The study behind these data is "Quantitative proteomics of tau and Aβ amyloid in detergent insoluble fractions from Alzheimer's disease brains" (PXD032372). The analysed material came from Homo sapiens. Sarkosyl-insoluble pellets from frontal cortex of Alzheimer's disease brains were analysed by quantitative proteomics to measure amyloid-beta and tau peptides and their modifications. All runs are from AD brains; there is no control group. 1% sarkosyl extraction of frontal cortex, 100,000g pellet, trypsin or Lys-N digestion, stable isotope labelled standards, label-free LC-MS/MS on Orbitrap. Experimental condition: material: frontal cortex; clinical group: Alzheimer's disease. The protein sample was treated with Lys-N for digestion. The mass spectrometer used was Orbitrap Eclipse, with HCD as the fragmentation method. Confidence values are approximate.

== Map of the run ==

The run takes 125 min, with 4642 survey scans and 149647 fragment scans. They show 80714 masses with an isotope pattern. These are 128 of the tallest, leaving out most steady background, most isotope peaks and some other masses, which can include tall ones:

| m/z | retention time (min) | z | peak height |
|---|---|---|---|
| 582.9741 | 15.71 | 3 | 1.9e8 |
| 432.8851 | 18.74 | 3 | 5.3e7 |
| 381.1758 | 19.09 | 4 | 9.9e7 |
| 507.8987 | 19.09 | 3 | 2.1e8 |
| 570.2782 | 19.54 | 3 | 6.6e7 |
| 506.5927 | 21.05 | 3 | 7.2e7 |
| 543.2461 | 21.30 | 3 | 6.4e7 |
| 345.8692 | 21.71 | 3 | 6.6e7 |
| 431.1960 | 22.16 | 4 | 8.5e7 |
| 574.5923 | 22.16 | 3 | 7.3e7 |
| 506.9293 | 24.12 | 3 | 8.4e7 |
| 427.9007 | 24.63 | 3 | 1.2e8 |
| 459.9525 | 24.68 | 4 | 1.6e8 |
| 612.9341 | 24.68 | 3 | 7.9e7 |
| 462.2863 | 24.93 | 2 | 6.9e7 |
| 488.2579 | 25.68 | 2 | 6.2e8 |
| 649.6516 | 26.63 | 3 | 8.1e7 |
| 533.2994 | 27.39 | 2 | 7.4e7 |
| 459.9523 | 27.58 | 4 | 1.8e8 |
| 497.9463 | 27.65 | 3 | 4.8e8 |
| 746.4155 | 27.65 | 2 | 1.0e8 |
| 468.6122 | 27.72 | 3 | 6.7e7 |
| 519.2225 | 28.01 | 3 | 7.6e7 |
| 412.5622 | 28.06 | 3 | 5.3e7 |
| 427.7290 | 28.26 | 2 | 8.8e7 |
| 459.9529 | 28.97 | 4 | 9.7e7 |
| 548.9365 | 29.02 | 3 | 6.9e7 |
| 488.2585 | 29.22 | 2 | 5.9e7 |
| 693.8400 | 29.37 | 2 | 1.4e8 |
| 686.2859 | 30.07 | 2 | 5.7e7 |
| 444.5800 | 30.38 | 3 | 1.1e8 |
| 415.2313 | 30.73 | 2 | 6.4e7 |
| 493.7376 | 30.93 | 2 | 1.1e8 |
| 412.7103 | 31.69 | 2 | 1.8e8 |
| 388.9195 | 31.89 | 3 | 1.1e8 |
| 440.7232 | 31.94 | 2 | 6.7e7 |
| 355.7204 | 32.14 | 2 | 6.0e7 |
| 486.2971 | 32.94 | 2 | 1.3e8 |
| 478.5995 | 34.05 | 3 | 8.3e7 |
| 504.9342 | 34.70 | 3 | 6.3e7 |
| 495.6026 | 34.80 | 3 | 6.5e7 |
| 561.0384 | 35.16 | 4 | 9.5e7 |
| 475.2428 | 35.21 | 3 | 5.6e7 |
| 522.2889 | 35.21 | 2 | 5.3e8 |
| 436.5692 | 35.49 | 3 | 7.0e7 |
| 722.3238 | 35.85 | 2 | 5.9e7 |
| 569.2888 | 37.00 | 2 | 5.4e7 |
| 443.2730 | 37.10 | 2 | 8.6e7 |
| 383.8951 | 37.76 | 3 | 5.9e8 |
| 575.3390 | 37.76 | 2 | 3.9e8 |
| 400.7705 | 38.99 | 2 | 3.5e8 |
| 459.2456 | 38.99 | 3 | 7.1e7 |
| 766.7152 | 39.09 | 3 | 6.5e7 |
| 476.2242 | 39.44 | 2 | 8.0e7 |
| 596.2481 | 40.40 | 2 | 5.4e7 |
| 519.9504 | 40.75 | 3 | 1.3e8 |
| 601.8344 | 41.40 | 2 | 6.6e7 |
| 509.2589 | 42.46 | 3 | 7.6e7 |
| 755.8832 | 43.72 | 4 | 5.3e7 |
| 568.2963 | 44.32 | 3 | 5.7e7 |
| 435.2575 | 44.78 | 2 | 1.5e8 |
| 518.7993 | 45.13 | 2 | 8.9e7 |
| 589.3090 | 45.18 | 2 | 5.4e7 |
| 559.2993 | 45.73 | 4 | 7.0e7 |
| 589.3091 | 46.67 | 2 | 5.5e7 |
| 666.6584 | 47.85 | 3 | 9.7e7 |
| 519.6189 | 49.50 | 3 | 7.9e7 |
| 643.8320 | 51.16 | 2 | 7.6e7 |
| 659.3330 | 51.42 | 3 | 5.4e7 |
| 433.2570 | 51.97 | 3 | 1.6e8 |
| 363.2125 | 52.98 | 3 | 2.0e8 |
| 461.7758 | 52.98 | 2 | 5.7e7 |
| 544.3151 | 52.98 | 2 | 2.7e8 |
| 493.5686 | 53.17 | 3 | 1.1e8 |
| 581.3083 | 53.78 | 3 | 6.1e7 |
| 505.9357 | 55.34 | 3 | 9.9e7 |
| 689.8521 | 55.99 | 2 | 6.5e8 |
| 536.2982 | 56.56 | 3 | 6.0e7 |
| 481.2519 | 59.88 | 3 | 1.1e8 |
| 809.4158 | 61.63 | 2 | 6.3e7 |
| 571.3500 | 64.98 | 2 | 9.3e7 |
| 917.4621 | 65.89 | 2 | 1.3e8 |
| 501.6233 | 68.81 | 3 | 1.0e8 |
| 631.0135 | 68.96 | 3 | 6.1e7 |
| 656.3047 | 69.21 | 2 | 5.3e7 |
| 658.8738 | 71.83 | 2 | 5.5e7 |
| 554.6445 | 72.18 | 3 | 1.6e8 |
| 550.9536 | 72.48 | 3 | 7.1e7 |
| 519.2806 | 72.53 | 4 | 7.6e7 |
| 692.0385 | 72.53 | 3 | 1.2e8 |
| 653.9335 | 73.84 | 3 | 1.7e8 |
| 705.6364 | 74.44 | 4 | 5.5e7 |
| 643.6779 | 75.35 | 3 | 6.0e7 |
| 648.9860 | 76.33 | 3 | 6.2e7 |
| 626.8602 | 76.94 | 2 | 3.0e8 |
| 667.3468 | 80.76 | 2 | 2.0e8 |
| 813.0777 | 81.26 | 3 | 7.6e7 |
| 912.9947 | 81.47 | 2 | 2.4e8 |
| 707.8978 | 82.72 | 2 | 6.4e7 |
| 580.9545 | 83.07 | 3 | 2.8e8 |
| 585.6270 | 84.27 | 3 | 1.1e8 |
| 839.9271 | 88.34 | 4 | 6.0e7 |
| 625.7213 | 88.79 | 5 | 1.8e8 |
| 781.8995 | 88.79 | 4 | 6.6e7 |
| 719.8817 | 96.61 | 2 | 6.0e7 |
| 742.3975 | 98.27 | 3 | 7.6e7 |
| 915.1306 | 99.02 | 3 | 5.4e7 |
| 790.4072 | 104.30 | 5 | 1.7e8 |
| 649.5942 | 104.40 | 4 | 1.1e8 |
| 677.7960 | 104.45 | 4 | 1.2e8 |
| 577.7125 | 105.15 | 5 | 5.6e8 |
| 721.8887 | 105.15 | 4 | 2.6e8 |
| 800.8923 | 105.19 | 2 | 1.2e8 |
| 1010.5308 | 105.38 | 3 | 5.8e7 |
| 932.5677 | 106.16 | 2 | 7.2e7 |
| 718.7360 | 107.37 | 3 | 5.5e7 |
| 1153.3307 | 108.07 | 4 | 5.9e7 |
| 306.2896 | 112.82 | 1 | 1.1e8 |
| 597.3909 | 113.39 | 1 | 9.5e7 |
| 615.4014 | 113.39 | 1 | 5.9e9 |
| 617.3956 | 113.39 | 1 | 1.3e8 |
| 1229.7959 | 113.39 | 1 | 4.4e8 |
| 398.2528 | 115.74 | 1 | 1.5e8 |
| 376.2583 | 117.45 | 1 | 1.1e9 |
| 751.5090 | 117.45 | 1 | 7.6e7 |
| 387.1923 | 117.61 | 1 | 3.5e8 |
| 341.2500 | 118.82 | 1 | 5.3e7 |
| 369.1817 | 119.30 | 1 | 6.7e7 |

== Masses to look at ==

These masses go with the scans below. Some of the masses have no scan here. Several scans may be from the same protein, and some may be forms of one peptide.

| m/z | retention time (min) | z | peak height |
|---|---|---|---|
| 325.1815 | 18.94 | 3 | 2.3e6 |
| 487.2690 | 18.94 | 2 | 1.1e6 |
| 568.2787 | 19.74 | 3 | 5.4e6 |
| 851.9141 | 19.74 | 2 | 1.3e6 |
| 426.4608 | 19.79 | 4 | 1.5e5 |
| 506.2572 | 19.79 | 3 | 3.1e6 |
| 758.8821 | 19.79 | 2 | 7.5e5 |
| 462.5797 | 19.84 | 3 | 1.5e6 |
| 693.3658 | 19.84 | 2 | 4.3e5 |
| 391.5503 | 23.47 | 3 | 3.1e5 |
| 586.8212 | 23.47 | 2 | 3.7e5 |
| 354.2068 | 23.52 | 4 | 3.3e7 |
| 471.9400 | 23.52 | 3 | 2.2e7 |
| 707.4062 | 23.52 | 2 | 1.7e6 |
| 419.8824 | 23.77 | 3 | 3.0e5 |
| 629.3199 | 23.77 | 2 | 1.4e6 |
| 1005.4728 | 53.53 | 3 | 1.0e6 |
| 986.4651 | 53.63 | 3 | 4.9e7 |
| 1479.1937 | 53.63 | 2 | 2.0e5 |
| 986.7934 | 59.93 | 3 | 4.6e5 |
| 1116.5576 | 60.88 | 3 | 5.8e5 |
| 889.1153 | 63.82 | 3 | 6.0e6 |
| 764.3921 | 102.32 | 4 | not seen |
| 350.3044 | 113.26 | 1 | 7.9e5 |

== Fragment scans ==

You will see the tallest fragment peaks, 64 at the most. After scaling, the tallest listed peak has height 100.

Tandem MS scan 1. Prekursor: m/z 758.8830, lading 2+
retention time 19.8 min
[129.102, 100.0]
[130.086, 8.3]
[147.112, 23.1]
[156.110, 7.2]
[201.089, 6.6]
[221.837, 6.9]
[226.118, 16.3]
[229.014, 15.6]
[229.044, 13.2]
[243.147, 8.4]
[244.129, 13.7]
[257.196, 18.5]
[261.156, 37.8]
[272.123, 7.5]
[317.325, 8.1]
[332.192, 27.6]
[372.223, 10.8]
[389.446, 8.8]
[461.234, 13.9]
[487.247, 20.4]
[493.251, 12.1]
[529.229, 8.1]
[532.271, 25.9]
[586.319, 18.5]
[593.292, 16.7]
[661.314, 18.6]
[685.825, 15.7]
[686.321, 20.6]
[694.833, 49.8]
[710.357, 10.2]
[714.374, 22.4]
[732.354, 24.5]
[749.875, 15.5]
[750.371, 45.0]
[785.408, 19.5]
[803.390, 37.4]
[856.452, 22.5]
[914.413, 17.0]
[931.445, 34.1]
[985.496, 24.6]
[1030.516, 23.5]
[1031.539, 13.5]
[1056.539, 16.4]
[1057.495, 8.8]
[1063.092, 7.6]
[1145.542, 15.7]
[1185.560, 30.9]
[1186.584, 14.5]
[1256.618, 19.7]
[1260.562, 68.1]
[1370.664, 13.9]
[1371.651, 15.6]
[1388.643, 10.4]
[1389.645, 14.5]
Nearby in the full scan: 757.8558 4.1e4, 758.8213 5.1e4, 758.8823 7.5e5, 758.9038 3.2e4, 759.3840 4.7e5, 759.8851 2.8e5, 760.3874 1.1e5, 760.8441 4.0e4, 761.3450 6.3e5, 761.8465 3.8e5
Fragment matches: 129.10 y1-H2O, 130.09 y1-NH3, 147.11 y1, 201.09 AE internal, 243.15 y2-H2O, 244.13 y2-NH3, 257.20 b2, 261.16 y2, 272.12 AAE internal, 332.19 y3, 372.22 b3, 461.23 y4, 487.25 b4, 493.25 b9 2+, 532.27 y5, 586.32 b5, 593.29 b11 2+, 661.31 y6, 685.83 b13 2+, 686.32 y13-NH3 2+, 694.83 y13 2+, 714.37 b6, 732.35 y7, 749.88 parent-H2O 2+, 750.37 parent-NH3 2+, 785.41 b7, 803.39 y8, 856.45 b8, 914.41 y9-NH3, 931.45 y9, 985.50 b9, 1030.52 y10, 1056.54 b10, 1145.54 y11, 1185.56 b11, 1256.62 b12, 1260.56 y12, 1370.66 b13, 1371.65 y13-NH3, 1388.64 y13, 1389.65 y13 iso1
Possible peptides: {"KKDDVQAAEAEANK": "99%"}
Protein: Neuromodulin (GAP43, P17677)

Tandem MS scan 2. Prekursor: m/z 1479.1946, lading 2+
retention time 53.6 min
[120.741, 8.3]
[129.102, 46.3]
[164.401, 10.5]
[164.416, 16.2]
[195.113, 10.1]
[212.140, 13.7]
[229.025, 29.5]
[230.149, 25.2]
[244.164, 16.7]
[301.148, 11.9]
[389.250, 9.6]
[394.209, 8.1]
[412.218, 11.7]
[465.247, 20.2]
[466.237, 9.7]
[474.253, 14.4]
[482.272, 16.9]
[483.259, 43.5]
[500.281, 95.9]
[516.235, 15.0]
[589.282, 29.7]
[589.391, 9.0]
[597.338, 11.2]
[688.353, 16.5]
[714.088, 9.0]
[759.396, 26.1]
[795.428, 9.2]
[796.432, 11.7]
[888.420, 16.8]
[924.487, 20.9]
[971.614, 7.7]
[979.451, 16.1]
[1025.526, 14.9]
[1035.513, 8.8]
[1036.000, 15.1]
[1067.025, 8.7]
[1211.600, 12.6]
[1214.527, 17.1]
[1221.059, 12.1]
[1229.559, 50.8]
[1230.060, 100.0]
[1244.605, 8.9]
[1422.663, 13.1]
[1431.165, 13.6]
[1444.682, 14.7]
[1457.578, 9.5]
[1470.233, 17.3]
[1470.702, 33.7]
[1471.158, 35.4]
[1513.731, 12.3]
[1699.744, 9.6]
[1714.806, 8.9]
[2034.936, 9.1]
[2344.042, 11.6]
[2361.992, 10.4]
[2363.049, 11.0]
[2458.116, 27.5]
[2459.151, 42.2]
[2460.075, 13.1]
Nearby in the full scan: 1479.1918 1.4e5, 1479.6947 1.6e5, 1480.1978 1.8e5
Fragment matches: 195.11 PP internal, 212.14 TK-H2O internal, 230.15 TK internal, 244.16 y2, 394.21 AQPP internal, 474.25 y4, 482.27 b5-H2O, 483.26 b5-NH3, 500.28 b5, 589.28 y5, 597.34 b6, 688.35 y6, 759.40 y7, 795.43 b8, 888.42 y8, 924.49 b9, 1025.53 b10, 1211.60 b12, 1221.06 y23-NH3 2+, 1229.56 y23 2+, 1230.06 y23 2+ iso1, 1244.61 y11, 1444.68 y13, 1470.70 parent-NH3 2+, 1513.73 b15, 2344.04 y22-NH3, 2458.12 y23
Possible peptides: {"KATAQPPTETGESSQAEENIEAVDETKP": "99%"}
Protein: Neuromodulin (GAP43, P17677)

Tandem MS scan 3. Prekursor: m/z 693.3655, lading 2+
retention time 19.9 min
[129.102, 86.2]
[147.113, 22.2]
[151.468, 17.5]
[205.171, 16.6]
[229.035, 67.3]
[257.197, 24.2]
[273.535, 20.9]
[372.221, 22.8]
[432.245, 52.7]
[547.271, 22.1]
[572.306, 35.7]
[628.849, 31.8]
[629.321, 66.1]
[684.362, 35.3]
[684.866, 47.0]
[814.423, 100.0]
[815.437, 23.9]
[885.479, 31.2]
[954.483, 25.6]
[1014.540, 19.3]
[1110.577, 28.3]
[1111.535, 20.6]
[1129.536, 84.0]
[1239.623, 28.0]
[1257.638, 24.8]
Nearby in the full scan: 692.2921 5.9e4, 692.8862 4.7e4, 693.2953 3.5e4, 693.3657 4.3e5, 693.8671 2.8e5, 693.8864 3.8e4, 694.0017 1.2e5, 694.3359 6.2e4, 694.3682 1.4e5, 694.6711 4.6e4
Fragment matches: 129.10 y1-H2O, 147.11 y1, 257.20 b2, 372.22 b3, 432.25 y4, 547.27 y5, 572.31 b5, 629.32 y12 2+, 684.36 parent-H2O 2+, 684.87 parent-NH3 2+, 814.42 y8, 885.48 y9, 954.48 b9, 1110.58 b11, 1111.54 y11-H2O, 1129.54 y11, 1239.62 b12, 1257.64 y12
Possible peptides: {"KKDEAPVADGVEK": "99%"}
Protein: Neuromodulin (GAP43, P17677)

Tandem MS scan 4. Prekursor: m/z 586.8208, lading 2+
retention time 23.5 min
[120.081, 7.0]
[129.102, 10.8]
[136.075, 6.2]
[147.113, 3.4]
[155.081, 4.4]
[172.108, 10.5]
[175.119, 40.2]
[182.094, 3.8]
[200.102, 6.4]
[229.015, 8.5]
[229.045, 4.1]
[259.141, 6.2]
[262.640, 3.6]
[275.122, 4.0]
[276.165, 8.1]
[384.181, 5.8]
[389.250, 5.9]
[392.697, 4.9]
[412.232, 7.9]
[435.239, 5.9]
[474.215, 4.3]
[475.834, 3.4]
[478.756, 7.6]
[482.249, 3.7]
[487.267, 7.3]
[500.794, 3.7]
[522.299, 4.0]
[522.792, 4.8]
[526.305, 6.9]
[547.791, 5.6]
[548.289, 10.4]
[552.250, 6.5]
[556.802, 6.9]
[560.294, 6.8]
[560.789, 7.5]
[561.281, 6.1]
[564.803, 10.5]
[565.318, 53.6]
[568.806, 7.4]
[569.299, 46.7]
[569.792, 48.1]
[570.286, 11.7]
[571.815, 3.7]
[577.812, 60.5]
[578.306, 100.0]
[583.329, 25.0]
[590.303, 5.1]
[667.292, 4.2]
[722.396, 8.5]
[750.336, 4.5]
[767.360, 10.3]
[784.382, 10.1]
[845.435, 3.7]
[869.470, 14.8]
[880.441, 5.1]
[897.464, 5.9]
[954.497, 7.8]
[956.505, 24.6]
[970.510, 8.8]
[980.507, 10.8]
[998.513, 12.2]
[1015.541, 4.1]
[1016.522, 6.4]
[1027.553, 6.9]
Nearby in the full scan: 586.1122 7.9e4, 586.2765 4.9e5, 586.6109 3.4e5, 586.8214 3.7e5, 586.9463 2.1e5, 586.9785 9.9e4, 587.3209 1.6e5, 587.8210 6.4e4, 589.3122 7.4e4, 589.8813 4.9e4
Fragment matches: 120.08 F immonium, 172.11 a2, 175.12 y1, 182.09 b2-H2O, 200.10 b2, 259.14 a3, 276.17 y2, 384.18 b7-NH3 2+, 389.25 y3, 392.70 b7 2+, 435.24 y7-NH3 2+, 478.76 y8-NH3 2+, 487.27 y8 2+, 522.79 y9 2+, 526.31 y4, 565.32 y5-H2O, 577.81 parent-H2O 2+, 578.31 parent-NH3 2+, 583.33 y5, 590.30 b5, 722.40 y6-NH3, 767.36 b7-NH3, 784.38 b7, 869.47 y7-NH3, 880.44 b8-NH3, 897.46 b8, 956.51 y8-NH3, 980.51 b9-H2O, 998.51 b9
Possible peptides: {"QASFRGHITR": "90%"}
Protein: Neuromodulin (GAP43, P17677)

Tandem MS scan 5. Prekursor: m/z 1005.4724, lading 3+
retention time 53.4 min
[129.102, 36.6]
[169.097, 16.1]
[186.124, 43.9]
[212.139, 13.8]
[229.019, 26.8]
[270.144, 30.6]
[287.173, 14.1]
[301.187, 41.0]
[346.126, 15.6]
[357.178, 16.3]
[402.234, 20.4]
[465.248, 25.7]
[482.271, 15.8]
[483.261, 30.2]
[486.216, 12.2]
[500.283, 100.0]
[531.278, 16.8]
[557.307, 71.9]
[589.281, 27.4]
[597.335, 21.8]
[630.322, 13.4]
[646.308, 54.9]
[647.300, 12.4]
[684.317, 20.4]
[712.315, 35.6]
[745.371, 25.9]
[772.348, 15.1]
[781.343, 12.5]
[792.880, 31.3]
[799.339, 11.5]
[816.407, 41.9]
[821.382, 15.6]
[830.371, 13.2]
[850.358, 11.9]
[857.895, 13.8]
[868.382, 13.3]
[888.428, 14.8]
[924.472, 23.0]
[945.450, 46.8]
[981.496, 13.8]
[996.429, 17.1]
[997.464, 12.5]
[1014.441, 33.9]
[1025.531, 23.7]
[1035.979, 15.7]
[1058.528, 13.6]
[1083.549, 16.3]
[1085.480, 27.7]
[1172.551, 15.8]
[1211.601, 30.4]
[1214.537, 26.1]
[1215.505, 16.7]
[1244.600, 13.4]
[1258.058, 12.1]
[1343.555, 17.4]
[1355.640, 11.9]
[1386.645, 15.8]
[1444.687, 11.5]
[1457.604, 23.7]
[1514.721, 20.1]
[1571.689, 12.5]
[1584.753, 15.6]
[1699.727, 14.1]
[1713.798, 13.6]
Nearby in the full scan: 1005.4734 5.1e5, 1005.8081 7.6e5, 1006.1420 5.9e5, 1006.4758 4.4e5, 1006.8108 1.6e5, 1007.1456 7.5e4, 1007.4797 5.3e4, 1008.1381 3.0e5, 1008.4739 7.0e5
Relative to scan 2, the neutral mass is about 57.02 Da heavier. Recurring here: that scan's b5, b6, b9, b10 and b12. Moved by the same mass: scan 2's y4 to 531.28, y5 to 646.31, y6 to 745.37, y7 to 816.41, y8 to 945.45.
Fragment matches: 287.17 TK(cam) internal, 301.19 b3, 346.13 DET internal, 357.18 ENI internal, 402.23 y3, 482.27 b5-H2O, 483.26 b5-NH3, 486.22 EENI internal, 500.28 b5, 531.28 y4, 597.34 b6, 646.31 y5, 684.32 b14-H2O 2+, 745.37 y6, 792.88 b16 2+, 816.41 y7, 924.47 b9, 945.45 y8, 1025.53 b10, 1058.53 y9, 1211.60 b12, 1258.06 y23 2+, 1584.75 b16, 1713.80 b17
Possible peptides: {"KATAQPPTETGESSQAEENIEAVDETK(cam)P": "70%"}
Protein: Neuromodulin (GAP43, P17677), if the peptide is right

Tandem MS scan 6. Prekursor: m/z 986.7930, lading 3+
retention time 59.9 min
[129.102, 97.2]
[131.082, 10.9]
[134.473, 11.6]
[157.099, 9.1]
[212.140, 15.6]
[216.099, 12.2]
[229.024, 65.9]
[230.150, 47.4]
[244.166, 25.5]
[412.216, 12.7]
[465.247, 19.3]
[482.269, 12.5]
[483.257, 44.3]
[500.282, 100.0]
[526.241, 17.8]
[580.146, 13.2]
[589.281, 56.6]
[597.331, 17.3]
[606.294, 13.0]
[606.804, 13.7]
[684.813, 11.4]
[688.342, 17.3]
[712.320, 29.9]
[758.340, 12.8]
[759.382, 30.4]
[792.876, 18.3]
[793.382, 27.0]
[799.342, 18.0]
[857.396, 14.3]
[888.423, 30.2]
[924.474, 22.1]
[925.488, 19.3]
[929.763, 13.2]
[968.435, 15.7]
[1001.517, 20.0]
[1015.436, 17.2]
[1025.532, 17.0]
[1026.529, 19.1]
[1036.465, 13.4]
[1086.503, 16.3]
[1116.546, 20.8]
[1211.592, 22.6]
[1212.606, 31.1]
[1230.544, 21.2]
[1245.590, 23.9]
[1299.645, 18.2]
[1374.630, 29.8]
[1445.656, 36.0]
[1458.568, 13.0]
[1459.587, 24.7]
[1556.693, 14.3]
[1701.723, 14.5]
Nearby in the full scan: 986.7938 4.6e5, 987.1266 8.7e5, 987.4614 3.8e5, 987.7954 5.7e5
Against scan 2, the neutral mass is about 0.98 Da heavier. Recurring here: that scan's b9, b10, b12, y2, y5, y6, y7 and y8. Moved by the same mass: that scan's y11 to 1245.59, y13 to 1445.66.
Fragment matches: 212.14 TK-H2O internal, 216.10 SQ internal, 230.15 TK internal, 244.17 y2, 482.27 b5-H2O, 483.26 b5-NH3, 500.28 b5, 589.28 y5, 597.33 b6, 606.29 b12 2+, 684.81 b14-NH3 2+, 688.34 y6, 759.38 y7, 792.88 b16 2+, 793.38 b16 2+ iso1, 857.40 b17 2+, 888.42 y8, 924.47 b9, 1001.52 y9, 1025.53 b10, 1026.53 b10 iso1, 1116.55 y10, 1211.59 b12, 1212.61 b12 iso1, 1245.59 y11, 1374.63 y12, 1445.66 y13, 1556.69 y14-NH3
Possible peptides: {"KATAQPPTETGESSQAEEN(deam)IEAVDETKP": "98%"}
Protein: Neuromodulin (GAP43, P17677)

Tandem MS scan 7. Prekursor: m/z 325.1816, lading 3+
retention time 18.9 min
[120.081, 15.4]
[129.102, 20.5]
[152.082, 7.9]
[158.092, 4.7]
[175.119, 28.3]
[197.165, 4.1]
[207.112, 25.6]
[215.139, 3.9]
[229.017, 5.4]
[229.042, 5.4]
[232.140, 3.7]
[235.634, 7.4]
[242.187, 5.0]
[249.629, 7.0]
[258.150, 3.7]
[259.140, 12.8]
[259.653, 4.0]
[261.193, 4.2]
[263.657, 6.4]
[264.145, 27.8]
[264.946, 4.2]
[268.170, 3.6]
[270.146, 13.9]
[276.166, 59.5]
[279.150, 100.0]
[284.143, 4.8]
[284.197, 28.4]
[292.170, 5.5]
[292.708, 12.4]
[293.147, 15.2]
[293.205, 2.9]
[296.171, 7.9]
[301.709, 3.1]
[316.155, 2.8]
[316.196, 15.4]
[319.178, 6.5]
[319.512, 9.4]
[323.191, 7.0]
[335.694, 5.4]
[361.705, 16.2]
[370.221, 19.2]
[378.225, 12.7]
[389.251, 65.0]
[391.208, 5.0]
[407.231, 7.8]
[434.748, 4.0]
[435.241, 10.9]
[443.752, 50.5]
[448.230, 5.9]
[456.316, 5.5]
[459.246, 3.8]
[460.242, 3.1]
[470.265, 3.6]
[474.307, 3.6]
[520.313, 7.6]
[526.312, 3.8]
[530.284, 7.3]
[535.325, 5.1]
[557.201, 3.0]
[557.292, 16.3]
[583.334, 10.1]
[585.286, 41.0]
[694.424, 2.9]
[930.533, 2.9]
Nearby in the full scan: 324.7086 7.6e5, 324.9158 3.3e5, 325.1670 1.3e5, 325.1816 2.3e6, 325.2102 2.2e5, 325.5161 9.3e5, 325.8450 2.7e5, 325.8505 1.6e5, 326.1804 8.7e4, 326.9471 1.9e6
Compared with scan 4, this peptide measures about 199.10 Da lighter. The peaks in common include that scan's y1, y2, y3, y4 and y5. Moved by the same mass, divided by the ion's charge: scan 4's b5 to 391.21 (b3 here), b7 to 585.29 (b5 here), b7 2+ to 293.15 (b5 2+ here).
Fragment matches: 120.08 F immonium, 158.09 y1-NH3, 175.12 y1, 207.11 a2, 215.14 IT internal, 259.14 y2-NH3, 263.66 y4 2+, 276.17 y2, 284.14 b5-H2O 2+, 292.17 y5 2+, 293.15 b5 2+, 296.17 y7 3+, 319.18 parent-H2O 3+, 319.51 parent-NH3 3+, 361.71 y6-NH3 2+, 370.22 y6 2+, 389.25 y3, 391.21 b3, 434.75 y7-H2O 2+, 435.24 y7-NH3 2+, 443.75 y7 2+, 448.23 b4, 526.31 y4, 557.29 a5, 583.33 y5, 585.29 b5
Possible peptides: {"SFRGHITR": "99%"}
Protein: Neuromodulin (GAP43, P17677)

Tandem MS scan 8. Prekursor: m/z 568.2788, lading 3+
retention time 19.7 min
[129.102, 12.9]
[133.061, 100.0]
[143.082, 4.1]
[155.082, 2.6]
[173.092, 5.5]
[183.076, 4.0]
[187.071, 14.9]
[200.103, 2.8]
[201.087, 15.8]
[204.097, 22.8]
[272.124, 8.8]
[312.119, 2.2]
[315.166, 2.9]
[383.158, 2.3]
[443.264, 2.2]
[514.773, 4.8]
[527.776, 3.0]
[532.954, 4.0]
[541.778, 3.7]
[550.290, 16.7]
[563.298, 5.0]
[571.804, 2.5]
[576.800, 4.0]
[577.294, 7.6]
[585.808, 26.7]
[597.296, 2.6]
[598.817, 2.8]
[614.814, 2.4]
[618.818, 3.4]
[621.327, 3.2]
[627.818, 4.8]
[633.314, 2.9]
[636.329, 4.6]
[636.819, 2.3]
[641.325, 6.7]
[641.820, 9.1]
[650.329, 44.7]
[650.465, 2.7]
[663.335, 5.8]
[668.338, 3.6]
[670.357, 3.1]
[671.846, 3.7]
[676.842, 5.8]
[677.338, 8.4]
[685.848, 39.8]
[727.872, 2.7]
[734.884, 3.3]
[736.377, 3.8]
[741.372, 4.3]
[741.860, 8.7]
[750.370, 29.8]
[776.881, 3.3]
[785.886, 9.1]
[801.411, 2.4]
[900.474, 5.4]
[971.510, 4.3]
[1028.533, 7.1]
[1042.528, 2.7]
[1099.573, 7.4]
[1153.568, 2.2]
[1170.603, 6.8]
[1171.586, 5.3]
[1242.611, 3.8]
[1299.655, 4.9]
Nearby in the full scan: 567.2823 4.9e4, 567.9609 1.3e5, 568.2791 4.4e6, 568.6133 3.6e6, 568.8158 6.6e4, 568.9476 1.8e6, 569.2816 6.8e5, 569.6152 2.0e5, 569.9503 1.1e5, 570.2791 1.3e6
Fragment matches: 133.06 y1, 143.08 AA internal, 173.09 AE-CO internal, 183.08 AE-H2O internal, 187.07 y2-NH3, 200.10 QA internal, 201.09 AE internal, 204.10 y2, 272.12 AAE internal, 315.17 b3, 443.26 b4, 514.77 b9 2+, 541.78 b10-NH3 2+, 550.29 b10 2+, 576.80 b11-H2O 2+, 577.29 b11-NH3 2+, 585.81 b11 2+, 641.33 b12-H2O 2+, 641.82 b12-NH3 2+, 650.33 b12 2+, 676.84 b13-H2O 2+, 677.34 b13-NH3 2+, 685.85 b13 2+, 741.86 b14-NH3 2+, 750.37 b14 2+, 776.88 b15-H2O 2+, 785.89 b15 2+, 801.41 b7, 900.47 b8, 1028.53 b9, 1099.57 b10, 1170.60 b11, 1299.66 b12
Possible peptides: {"KGEKKDDVQAAEAEAN": "99%"}
Protein: Neuromodulin (GAP43, P17677)

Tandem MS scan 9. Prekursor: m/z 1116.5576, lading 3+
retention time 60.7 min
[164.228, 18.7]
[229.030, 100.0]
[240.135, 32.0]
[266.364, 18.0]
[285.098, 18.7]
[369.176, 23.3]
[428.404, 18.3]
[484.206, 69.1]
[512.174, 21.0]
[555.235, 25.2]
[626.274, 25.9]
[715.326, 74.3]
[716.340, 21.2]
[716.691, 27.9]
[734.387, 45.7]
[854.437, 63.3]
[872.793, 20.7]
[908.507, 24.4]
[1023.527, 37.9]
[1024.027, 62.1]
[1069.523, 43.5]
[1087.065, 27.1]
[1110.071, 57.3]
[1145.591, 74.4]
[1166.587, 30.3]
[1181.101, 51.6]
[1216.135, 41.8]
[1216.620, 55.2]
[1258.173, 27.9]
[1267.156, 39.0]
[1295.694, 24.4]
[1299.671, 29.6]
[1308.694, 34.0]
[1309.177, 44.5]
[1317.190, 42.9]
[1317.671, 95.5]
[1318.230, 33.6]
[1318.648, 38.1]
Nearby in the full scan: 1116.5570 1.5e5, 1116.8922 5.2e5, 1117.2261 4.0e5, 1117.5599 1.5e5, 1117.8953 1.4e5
Fragment matches: 240.14 APA internal, 484.21 PAAED internal, 715.33 y8, 854.44 b16 2+, 1023.53 b20 2+, 1024.03 b20 2+ iso1, 1069.52 b10, 1166.59 b11, 1216.14 b25 2+, 1308.69 b27-NH3 2+, 1317.19 b27 2+
Possible peptides: {"KAEDAPAKEEPKQADVPAAVTAAAATTPAAEDAAA": "60%"}
Protein: Neuromodulin (GAP43, P17677), if the peptide is right

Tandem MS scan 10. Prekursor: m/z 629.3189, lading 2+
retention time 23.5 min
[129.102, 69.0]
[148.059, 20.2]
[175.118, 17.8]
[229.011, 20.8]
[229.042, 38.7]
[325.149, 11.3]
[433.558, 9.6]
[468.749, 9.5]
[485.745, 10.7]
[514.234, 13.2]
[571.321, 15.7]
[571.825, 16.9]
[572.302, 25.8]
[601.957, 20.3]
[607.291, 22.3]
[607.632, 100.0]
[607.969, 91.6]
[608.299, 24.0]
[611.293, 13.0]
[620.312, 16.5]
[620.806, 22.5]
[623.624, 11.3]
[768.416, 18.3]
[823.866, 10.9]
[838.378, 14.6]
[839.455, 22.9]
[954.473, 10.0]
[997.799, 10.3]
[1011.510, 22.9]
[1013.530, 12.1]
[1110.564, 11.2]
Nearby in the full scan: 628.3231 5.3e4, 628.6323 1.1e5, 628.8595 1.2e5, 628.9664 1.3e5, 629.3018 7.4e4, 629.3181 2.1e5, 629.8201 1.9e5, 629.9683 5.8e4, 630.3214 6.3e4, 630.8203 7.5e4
Compared with scan 3, this peptide measures about 128.09 Da lighter. Shared peaks include scan 3's b5, b9 and b11.
Fragment matches: 148.06 y1, 468.75 b9-H2O 2+, 572.30 b5, 620.31 parent-H2O 2+, 620.81 parent-NH3 2+, 768.42 b7, 839.46 b8, 954.47 b9, 1011.51 b10, 1110.56 b11
Possible peptides: {"KKDEAPVADGVE": "99%"}
Protein: Neuromodulin (GAP43, P17677)

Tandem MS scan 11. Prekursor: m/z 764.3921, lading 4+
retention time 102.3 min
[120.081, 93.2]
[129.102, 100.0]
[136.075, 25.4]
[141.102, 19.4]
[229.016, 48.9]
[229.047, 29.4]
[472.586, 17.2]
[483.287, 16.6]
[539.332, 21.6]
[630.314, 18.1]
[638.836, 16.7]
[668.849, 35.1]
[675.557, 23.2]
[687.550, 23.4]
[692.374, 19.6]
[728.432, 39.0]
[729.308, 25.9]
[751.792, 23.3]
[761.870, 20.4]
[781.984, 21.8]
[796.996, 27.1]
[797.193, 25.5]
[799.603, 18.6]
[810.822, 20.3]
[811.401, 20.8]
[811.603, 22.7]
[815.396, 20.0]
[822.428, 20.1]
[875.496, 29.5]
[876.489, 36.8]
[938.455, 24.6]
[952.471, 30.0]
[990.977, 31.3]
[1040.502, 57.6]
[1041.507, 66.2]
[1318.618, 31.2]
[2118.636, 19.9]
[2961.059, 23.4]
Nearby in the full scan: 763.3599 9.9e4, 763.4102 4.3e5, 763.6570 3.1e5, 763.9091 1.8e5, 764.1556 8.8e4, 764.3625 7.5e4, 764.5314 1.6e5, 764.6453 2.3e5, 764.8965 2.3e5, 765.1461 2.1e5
Fragment matches: 120.08 F immonium, 136.08 Y immonium, 483.29 b5-H2O, 728.43 b7, 729.31 y5, 875.50 b8, 1040.50 y8, 1041.51 y8 iso1, 1318.62 y10
Possible peptides: {"KSALTVQFVTGSFIEKYDPTIEDFYR": "60%"}
Protein: Ras-related protein Rap-2b (RAP2B, P61225), if the peptide is right

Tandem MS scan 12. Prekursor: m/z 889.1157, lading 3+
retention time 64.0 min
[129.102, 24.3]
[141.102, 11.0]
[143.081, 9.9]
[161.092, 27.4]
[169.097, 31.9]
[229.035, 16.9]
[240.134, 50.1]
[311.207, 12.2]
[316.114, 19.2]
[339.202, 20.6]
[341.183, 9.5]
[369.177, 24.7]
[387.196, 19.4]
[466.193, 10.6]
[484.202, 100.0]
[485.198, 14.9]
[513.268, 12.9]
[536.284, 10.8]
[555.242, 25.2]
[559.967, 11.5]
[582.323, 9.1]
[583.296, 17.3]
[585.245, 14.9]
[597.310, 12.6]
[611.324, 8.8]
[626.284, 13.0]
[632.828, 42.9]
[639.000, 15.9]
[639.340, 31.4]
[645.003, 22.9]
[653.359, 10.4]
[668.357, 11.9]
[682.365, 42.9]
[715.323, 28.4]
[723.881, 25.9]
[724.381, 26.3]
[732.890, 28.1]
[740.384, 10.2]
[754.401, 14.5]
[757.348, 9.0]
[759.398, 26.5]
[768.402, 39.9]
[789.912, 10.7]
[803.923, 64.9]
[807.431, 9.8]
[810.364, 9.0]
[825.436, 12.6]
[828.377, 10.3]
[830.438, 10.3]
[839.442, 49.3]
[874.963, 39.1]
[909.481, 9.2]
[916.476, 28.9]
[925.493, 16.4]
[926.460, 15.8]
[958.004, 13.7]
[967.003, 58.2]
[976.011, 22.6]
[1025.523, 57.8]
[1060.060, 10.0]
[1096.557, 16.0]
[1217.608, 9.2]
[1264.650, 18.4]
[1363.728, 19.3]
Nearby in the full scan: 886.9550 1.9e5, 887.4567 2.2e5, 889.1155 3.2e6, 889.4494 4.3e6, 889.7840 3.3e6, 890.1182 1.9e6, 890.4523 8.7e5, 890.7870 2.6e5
Fragment matches: 141.10 PA-CO internal, 143.08 y2-H2O, 161.09 y2, 169.10 PA internal, 240.13 b2-H2O, 316.11 AED internal, 339.20 VPAA internal, 341.18 TPAA internal, 369.18 b3-H2O, 484.20 PAAED internal, 513.27 b9 2+, 555.24 PAAEDA internal, 597.31 b11 2+, 632.83 b12 2+, 682.37 b13 2+, 715.32 y8, 723.88 b14-H2O 2+, 724.38 b14-NH3 2+, 732.89 b14 2+, 740.38 b6, 759.40 b15-H2O 2+, 768.40 b15 2+, 803.92 b16 2+, 830.44 b17-H2O 2+, 839.44 b17 2+, 874.96 b18 2+, 916.48 b19-H2O 2+, 925.49 b19 2+, 926.46 b8, 967.00 b20-H2O 2+, 976.01 b20 2+, 1025.52 b9, 1060.06 b22 2+, 1217.61 b25 2+, 1264.65 b12, 1363.73 b13
Possible peptides: {"KEEPKQADVPAAVTAAAATTPAAEDAAA": "99%"}
Protein: Neuromodulin (GAP43, P17677)

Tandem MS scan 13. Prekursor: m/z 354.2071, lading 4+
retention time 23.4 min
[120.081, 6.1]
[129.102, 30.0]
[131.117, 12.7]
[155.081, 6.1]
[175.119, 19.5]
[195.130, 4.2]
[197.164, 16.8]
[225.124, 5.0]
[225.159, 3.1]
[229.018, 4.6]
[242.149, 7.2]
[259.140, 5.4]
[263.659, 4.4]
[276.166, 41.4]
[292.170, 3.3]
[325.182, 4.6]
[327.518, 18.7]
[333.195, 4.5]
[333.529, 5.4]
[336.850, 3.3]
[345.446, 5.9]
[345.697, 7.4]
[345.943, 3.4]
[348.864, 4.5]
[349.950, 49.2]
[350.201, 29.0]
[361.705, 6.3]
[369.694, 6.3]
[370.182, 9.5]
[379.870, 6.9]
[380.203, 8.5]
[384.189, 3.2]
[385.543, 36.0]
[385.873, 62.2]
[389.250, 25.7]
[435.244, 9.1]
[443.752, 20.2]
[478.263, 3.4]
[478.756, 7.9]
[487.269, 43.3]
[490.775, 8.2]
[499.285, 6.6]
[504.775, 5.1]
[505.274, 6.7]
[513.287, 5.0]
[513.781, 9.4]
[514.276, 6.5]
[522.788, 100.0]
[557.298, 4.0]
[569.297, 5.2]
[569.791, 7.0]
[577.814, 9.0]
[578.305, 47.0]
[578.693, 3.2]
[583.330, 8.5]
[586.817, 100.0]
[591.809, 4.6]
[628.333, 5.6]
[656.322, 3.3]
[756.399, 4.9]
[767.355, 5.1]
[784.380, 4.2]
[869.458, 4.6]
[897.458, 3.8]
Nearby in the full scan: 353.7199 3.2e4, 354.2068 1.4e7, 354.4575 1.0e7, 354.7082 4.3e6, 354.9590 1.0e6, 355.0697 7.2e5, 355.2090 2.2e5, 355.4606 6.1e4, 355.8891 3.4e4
Compared with scan 4, this peptide measures about 241.17 Da heavier. The peaks in common include that scan's y1, y2, y3, y5, y8 2+ and y9 2+. Shifted by that mass, divided by the ion's charge: that scan's b7 2+ to 513.29 (b9 2+ here).
Fragment matches: 120.08 F immonium, 175.12 y1, 195.13 y3 2+, 225.16 b2-NH3, 242.15 IQ internal, 259.14 y2-NH3, 263.66 y4 2+, 276.17 y2, 292.17 y5 2+, 325.18 y8 3+, 348.86 y9 3+, 349.95 parent-NH3 4+, 350.20 parent-NH3 4+ iso1, 361.71 y6-NH3 2+, 389.25 y3, 435.24 y7-NH3 2+, 443.75 y7 2+, 478.26 y8-H2O 2+, 478.76 y8-NH3 2+, 487.27 y8 2+, 504.78 b9-NH3 2+, 513.29 b9 2+, 513.78 y9-H2O 2+, 514.28 y9-NH3 2+, 522.79 y9 2+, 577.81 y10-H2O 2+, 578.31 y10-NH3 2+, 583.33 y5, 586.82 y10 2+
Possible peptides: {"KIQASFRGHITR": "99%"}
Protein: Neuromodulin (GAP43, P17677)

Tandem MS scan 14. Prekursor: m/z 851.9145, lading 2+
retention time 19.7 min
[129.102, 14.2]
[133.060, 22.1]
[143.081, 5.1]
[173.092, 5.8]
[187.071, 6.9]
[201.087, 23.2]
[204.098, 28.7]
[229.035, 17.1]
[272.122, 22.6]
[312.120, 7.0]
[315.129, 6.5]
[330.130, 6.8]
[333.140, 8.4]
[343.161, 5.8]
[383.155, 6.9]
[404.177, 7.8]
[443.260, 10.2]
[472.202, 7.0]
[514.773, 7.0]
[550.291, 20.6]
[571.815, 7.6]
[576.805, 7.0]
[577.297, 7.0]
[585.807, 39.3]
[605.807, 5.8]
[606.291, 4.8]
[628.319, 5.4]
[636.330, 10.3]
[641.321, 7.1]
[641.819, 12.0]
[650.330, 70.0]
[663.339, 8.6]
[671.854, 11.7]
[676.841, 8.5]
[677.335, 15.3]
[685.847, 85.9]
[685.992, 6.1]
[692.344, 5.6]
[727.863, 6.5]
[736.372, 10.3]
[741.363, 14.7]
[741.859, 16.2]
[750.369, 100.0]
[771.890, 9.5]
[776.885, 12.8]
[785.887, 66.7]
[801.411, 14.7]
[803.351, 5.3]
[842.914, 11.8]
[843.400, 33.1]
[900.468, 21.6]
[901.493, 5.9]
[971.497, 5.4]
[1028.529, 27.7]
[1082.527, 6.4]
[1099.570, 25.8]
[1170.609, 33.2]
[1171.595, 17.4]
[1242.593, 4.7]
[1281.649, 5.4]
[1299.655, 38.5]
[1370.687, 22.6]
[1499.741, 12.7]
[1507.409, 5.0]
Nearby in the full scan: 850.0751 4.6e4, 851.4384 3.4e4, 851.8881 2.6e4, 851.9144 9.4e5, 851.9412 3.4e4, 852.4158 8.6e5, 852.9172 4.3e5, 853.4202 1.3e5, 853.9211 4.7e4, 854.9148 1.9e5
The same neutral mass as scan 8, at another charge and at about the same time. The peaks in common include that scan's b11 2+, b12, b12 2+, b13 2+, b14 2+, b15 2+, y1 and y2.
Fragment matches: 133.06 y1, 143.08 AA internal, 173.09 AE-CO internal, 187.07 y2-NH3, 201.09 AE internal, 204.10 y2, 272.12 AAE internal, 315.13 y3-H2O, 330.13 DDV internal, 333.14 y3, 343.16 DVQ internal, 404.18 y4, 443.26 b4, 514.77 b9 2+, 550.29 b10 2+, 576.81 b11-H2O 2+, 577.30 b11-NH3 2+, 585.81 b11 2+, 641.32 b12-H2O 2+, 641.82 b12-NH3 2+, 650.33 b12 2+, 676.84 b13-H2O 2+, 677.34 b13-NH3 2+, 685.85 b13 2+, 741.36 b14-H2O 2+, 741.86 b14-NH3 2+, 750.37 b14 2+, 776.89 b15-H2O 2+, 785.89 b15 2+, 801.41 b7, 803.35 y8, 842.91 parent-H2O 2+, 843.40 parent-NH3 2+, 1028.53 b9, 1099.57 b10, 1170.61 b11, 1281.65 b12-H2O, 1299.66 b12, 1370.69 b13, 1499.74 b14
Possible peptides: {"KGEKKDDVQAAEAEAN": "99%"}
Protein: Neuromodulin (GAP43, P17677)

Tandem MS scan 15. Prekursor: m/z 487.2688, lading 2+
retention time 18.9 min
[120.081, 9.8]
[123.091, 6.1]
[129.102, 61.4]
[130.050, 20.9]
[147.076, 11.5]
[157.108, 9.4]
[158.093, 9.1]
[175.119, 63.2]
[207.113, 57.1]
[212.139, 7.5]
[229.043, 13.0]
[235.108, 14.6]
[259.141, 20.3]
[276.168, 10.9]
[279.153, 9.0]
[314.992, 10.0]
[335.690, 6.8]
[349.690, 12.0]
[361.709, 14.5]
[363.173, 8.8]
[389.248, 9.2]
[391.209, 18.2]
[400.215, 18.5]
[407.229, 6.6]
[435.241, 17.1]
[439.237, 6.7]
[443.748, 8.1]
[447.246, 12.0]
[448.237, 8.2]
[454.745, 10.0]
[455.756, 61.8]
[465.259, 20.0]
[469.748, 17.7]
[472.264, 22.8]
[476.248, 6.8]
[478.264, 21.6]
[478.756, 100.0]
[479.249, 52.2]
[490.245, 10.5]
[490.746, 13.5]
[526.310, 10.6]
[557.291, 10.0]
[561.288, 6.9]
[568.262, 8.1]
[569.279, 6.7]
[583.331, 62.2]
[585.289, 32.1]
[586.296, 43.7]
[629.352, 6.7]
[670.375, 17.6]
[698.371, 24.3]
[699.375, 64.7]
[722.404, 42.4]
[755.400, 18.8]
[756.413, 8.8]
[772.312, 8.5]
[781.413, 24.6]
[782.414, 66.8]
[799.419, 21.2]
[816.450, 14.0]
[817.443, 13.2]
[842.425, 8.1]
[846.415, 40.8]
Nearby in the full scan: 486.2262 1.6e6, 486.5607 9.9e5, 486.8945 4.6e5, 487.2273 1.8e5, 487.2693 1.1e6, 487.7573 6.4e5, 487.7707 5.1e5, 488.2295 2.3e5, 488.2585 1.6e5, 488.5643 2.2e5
Same neutral mass as scan 7, in a different charge state and at about the same time. The peaks in common include that scan's b3, b5, y1, y2, y3, y4, y5 and y7 2+.
Fragment matches: 120.08 F immonium, 157.11 y1-H2O, 158.09 y1-NH3, 175.12 y1, 207.11 a2, 235.11 b2, 259.14 y2-NH3, 276.17 y2, 349.69 b6 2+, 361.71 y6-NH3 2+, 389.25 y3, 391.21 b3, 400.22 b7 2+, 435.24 y7-NH3 2+, 443.75 y7 2+, 478.26 parent-H2O 2+, 478.76 parent-NH3 2+, 526.31 y4, 557.29 a5, 568.26 b5-NH3, 583.33 y5, 585.29 b5, 670.38 a6, 698.37 b6, 722.40 y6-NH3, 781.41 b7-H2O, 799.42 b7
Possible peptides: {"SFRGHITR": "99%"}
Protein: Neuromodulin (GAP43, P17677)

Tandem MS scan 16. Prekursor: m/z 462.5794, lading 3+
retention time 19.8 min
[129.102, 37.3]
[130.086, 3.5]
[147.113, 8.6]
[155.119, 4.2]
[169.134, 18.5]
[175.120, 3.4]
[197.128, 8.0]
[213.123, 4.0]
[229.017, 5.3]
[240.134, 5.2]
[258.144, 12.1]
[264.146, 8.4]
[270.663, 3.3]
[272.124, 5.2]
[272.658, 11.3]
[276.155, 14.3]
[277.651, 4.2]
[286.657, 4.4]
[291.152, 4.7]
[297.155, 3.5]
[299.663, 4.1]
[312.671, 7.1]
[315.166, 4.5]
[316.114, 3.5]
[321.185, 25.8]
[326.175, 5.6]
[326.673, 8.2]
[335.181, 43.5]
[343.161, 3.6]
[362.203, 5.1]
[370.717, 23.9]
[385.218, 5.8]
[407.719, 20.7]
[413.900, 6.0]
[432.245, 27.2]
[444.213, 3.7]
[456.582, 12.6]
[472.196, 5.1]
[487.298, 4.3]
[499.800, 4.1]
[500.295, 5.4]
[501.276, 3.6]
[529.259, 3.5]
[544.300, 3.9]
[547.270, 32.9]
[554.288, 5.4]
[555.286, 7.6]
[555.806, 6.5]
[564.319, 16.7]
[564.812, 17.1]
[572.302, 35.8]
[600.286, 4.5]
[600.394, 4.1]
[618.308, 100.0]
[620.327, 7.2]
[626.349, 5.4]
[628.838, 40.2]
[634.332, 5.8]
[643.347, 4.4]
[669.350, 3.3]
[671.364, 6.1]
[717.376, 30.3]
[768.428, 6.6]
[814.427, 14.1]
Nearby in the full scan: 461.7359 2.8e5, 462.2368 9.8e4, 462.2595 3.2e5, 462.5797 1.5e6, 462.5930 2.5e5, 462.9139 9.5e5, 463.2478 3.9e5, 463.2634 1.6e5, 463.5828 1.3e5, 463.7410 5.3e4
The same neutral mass as scan 3, at another charge and at about the same time. Shared peaks include scan 3's b5, y1, y4, y5 and y8.
Fragment matches: 129.10 b2 2+, 130.09 y1-NH3, 147.11 y1, 169.13 PV-CO internal, 197.13 PV internal, 258.14 y2-H2O, 272.12 DGV internal, 276.16 y2, 277.65 b5-H2O 2+, 286.66 b5 2+, 316.11 DEA internal, 326.18 b6-H2O 2+, 335.18 b6 2+, 343.16 VADG internal, 407.72 y8 2+, 432.25 y4, 456.58 parent-H2O 3+, 529.26 y5-H2O, 547.27 y5, 554.29 b5-H2O, 572.30 b5, 618.31 y6, 669.35 b6, 717.38 y7, 768.43 b7, 814.43 y8
Possible peptides: {"KKDEAPVADGVEK": "99%"}
Protein: Neuromodulin (GAP43, P17677)

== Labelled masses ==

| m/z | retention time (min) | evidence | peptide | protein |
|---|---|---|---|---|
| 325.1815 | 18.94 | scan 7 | SFRGHITR | GAP43 |
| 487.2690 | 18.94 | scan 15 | SFRGHITR | GAP43 |
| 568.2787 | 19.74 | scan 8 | KGEKKDDVQAAEAEAN | GAP43 |
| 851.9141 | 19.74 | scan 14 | KGEKKDDVQAAEAEAN | GAP43 |
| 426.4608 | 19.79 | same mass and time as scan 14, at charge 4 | KGEKKDDVQAAEAEAN | GAP43 |
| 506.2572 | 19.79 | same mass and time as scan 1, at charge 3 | KKDDVQAAEAEANK | GAP43 |
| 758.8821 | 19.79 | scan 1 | KKDDVQAAEAEANK | GAP43 |
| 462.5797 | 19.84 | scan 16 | KKDEAPVADGVEK | GAP43 |
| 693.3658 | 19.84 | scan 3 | KKDEAPVADGVEK | GAP43 |
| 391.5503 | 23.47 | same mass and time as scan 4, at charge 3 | QASFRGHITR | GAP43 |
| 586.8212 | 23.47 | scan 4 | QASFRGHITR | GAP43 |
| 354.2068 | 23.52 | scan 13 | KIQASFRGHITR | GAP43 |
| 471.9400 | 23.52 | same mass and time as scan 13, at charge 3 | KIQASFRGHITR | GAP43 |
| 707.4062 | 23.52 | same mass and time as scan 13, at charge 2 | KIQASFRGHITR | GAP43 |
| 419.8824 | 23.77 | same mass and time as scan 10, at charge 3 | KKDEAPVADGVE | GAP43 |
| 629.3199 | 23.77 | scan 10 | KKDEAPVADGVE | GAP43 |
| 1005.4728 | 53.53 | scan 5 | KATAQPPTETGESSQAEENIEAVDETK(cam)P (uncertain) | GAP43, if the peptide is right |
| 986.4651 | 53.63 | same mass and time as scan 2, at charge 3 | KATAQPPTETGESSQAEENIEAVDETKP | GAP43 |
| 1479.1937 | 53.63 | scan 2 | KATAQPPTETGESSQAEENIEAVDETKP | GAP43 |
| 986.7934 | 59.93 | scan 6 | KATAQPPTETGESSQAEEN(deam)IEAVDETKP | GAP43 |
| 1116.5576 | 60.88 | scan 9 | KAEDAPAKEEPKQADVPAAVTAAAATTPAAEDAAA (uncertain) | GAP43, if the peptide is right |
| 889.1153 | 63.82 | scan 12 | KEEPKQADVPAAVTAAAATTPAAEDAAA | GAP43 |
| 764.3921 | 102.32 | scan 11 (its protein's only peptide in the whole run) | KSALTVQFVTGSFIEKYDPTIEDFYR (uncertain) | RAP2B, if the peptide is right (rests on one peptide) |
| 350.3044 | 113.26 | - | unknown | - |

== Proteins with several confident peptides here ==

- Scans 1, 2, 3, 4, 6, 7, 8, 10, 12, 13, 14, 15 and 16: 9 peptides of Neuromodulin (GAP43, P17677). These scans cover residues 37-48, 52-80 and 162-217 of its 238 residues. Scans 5 and 9 may belong here too.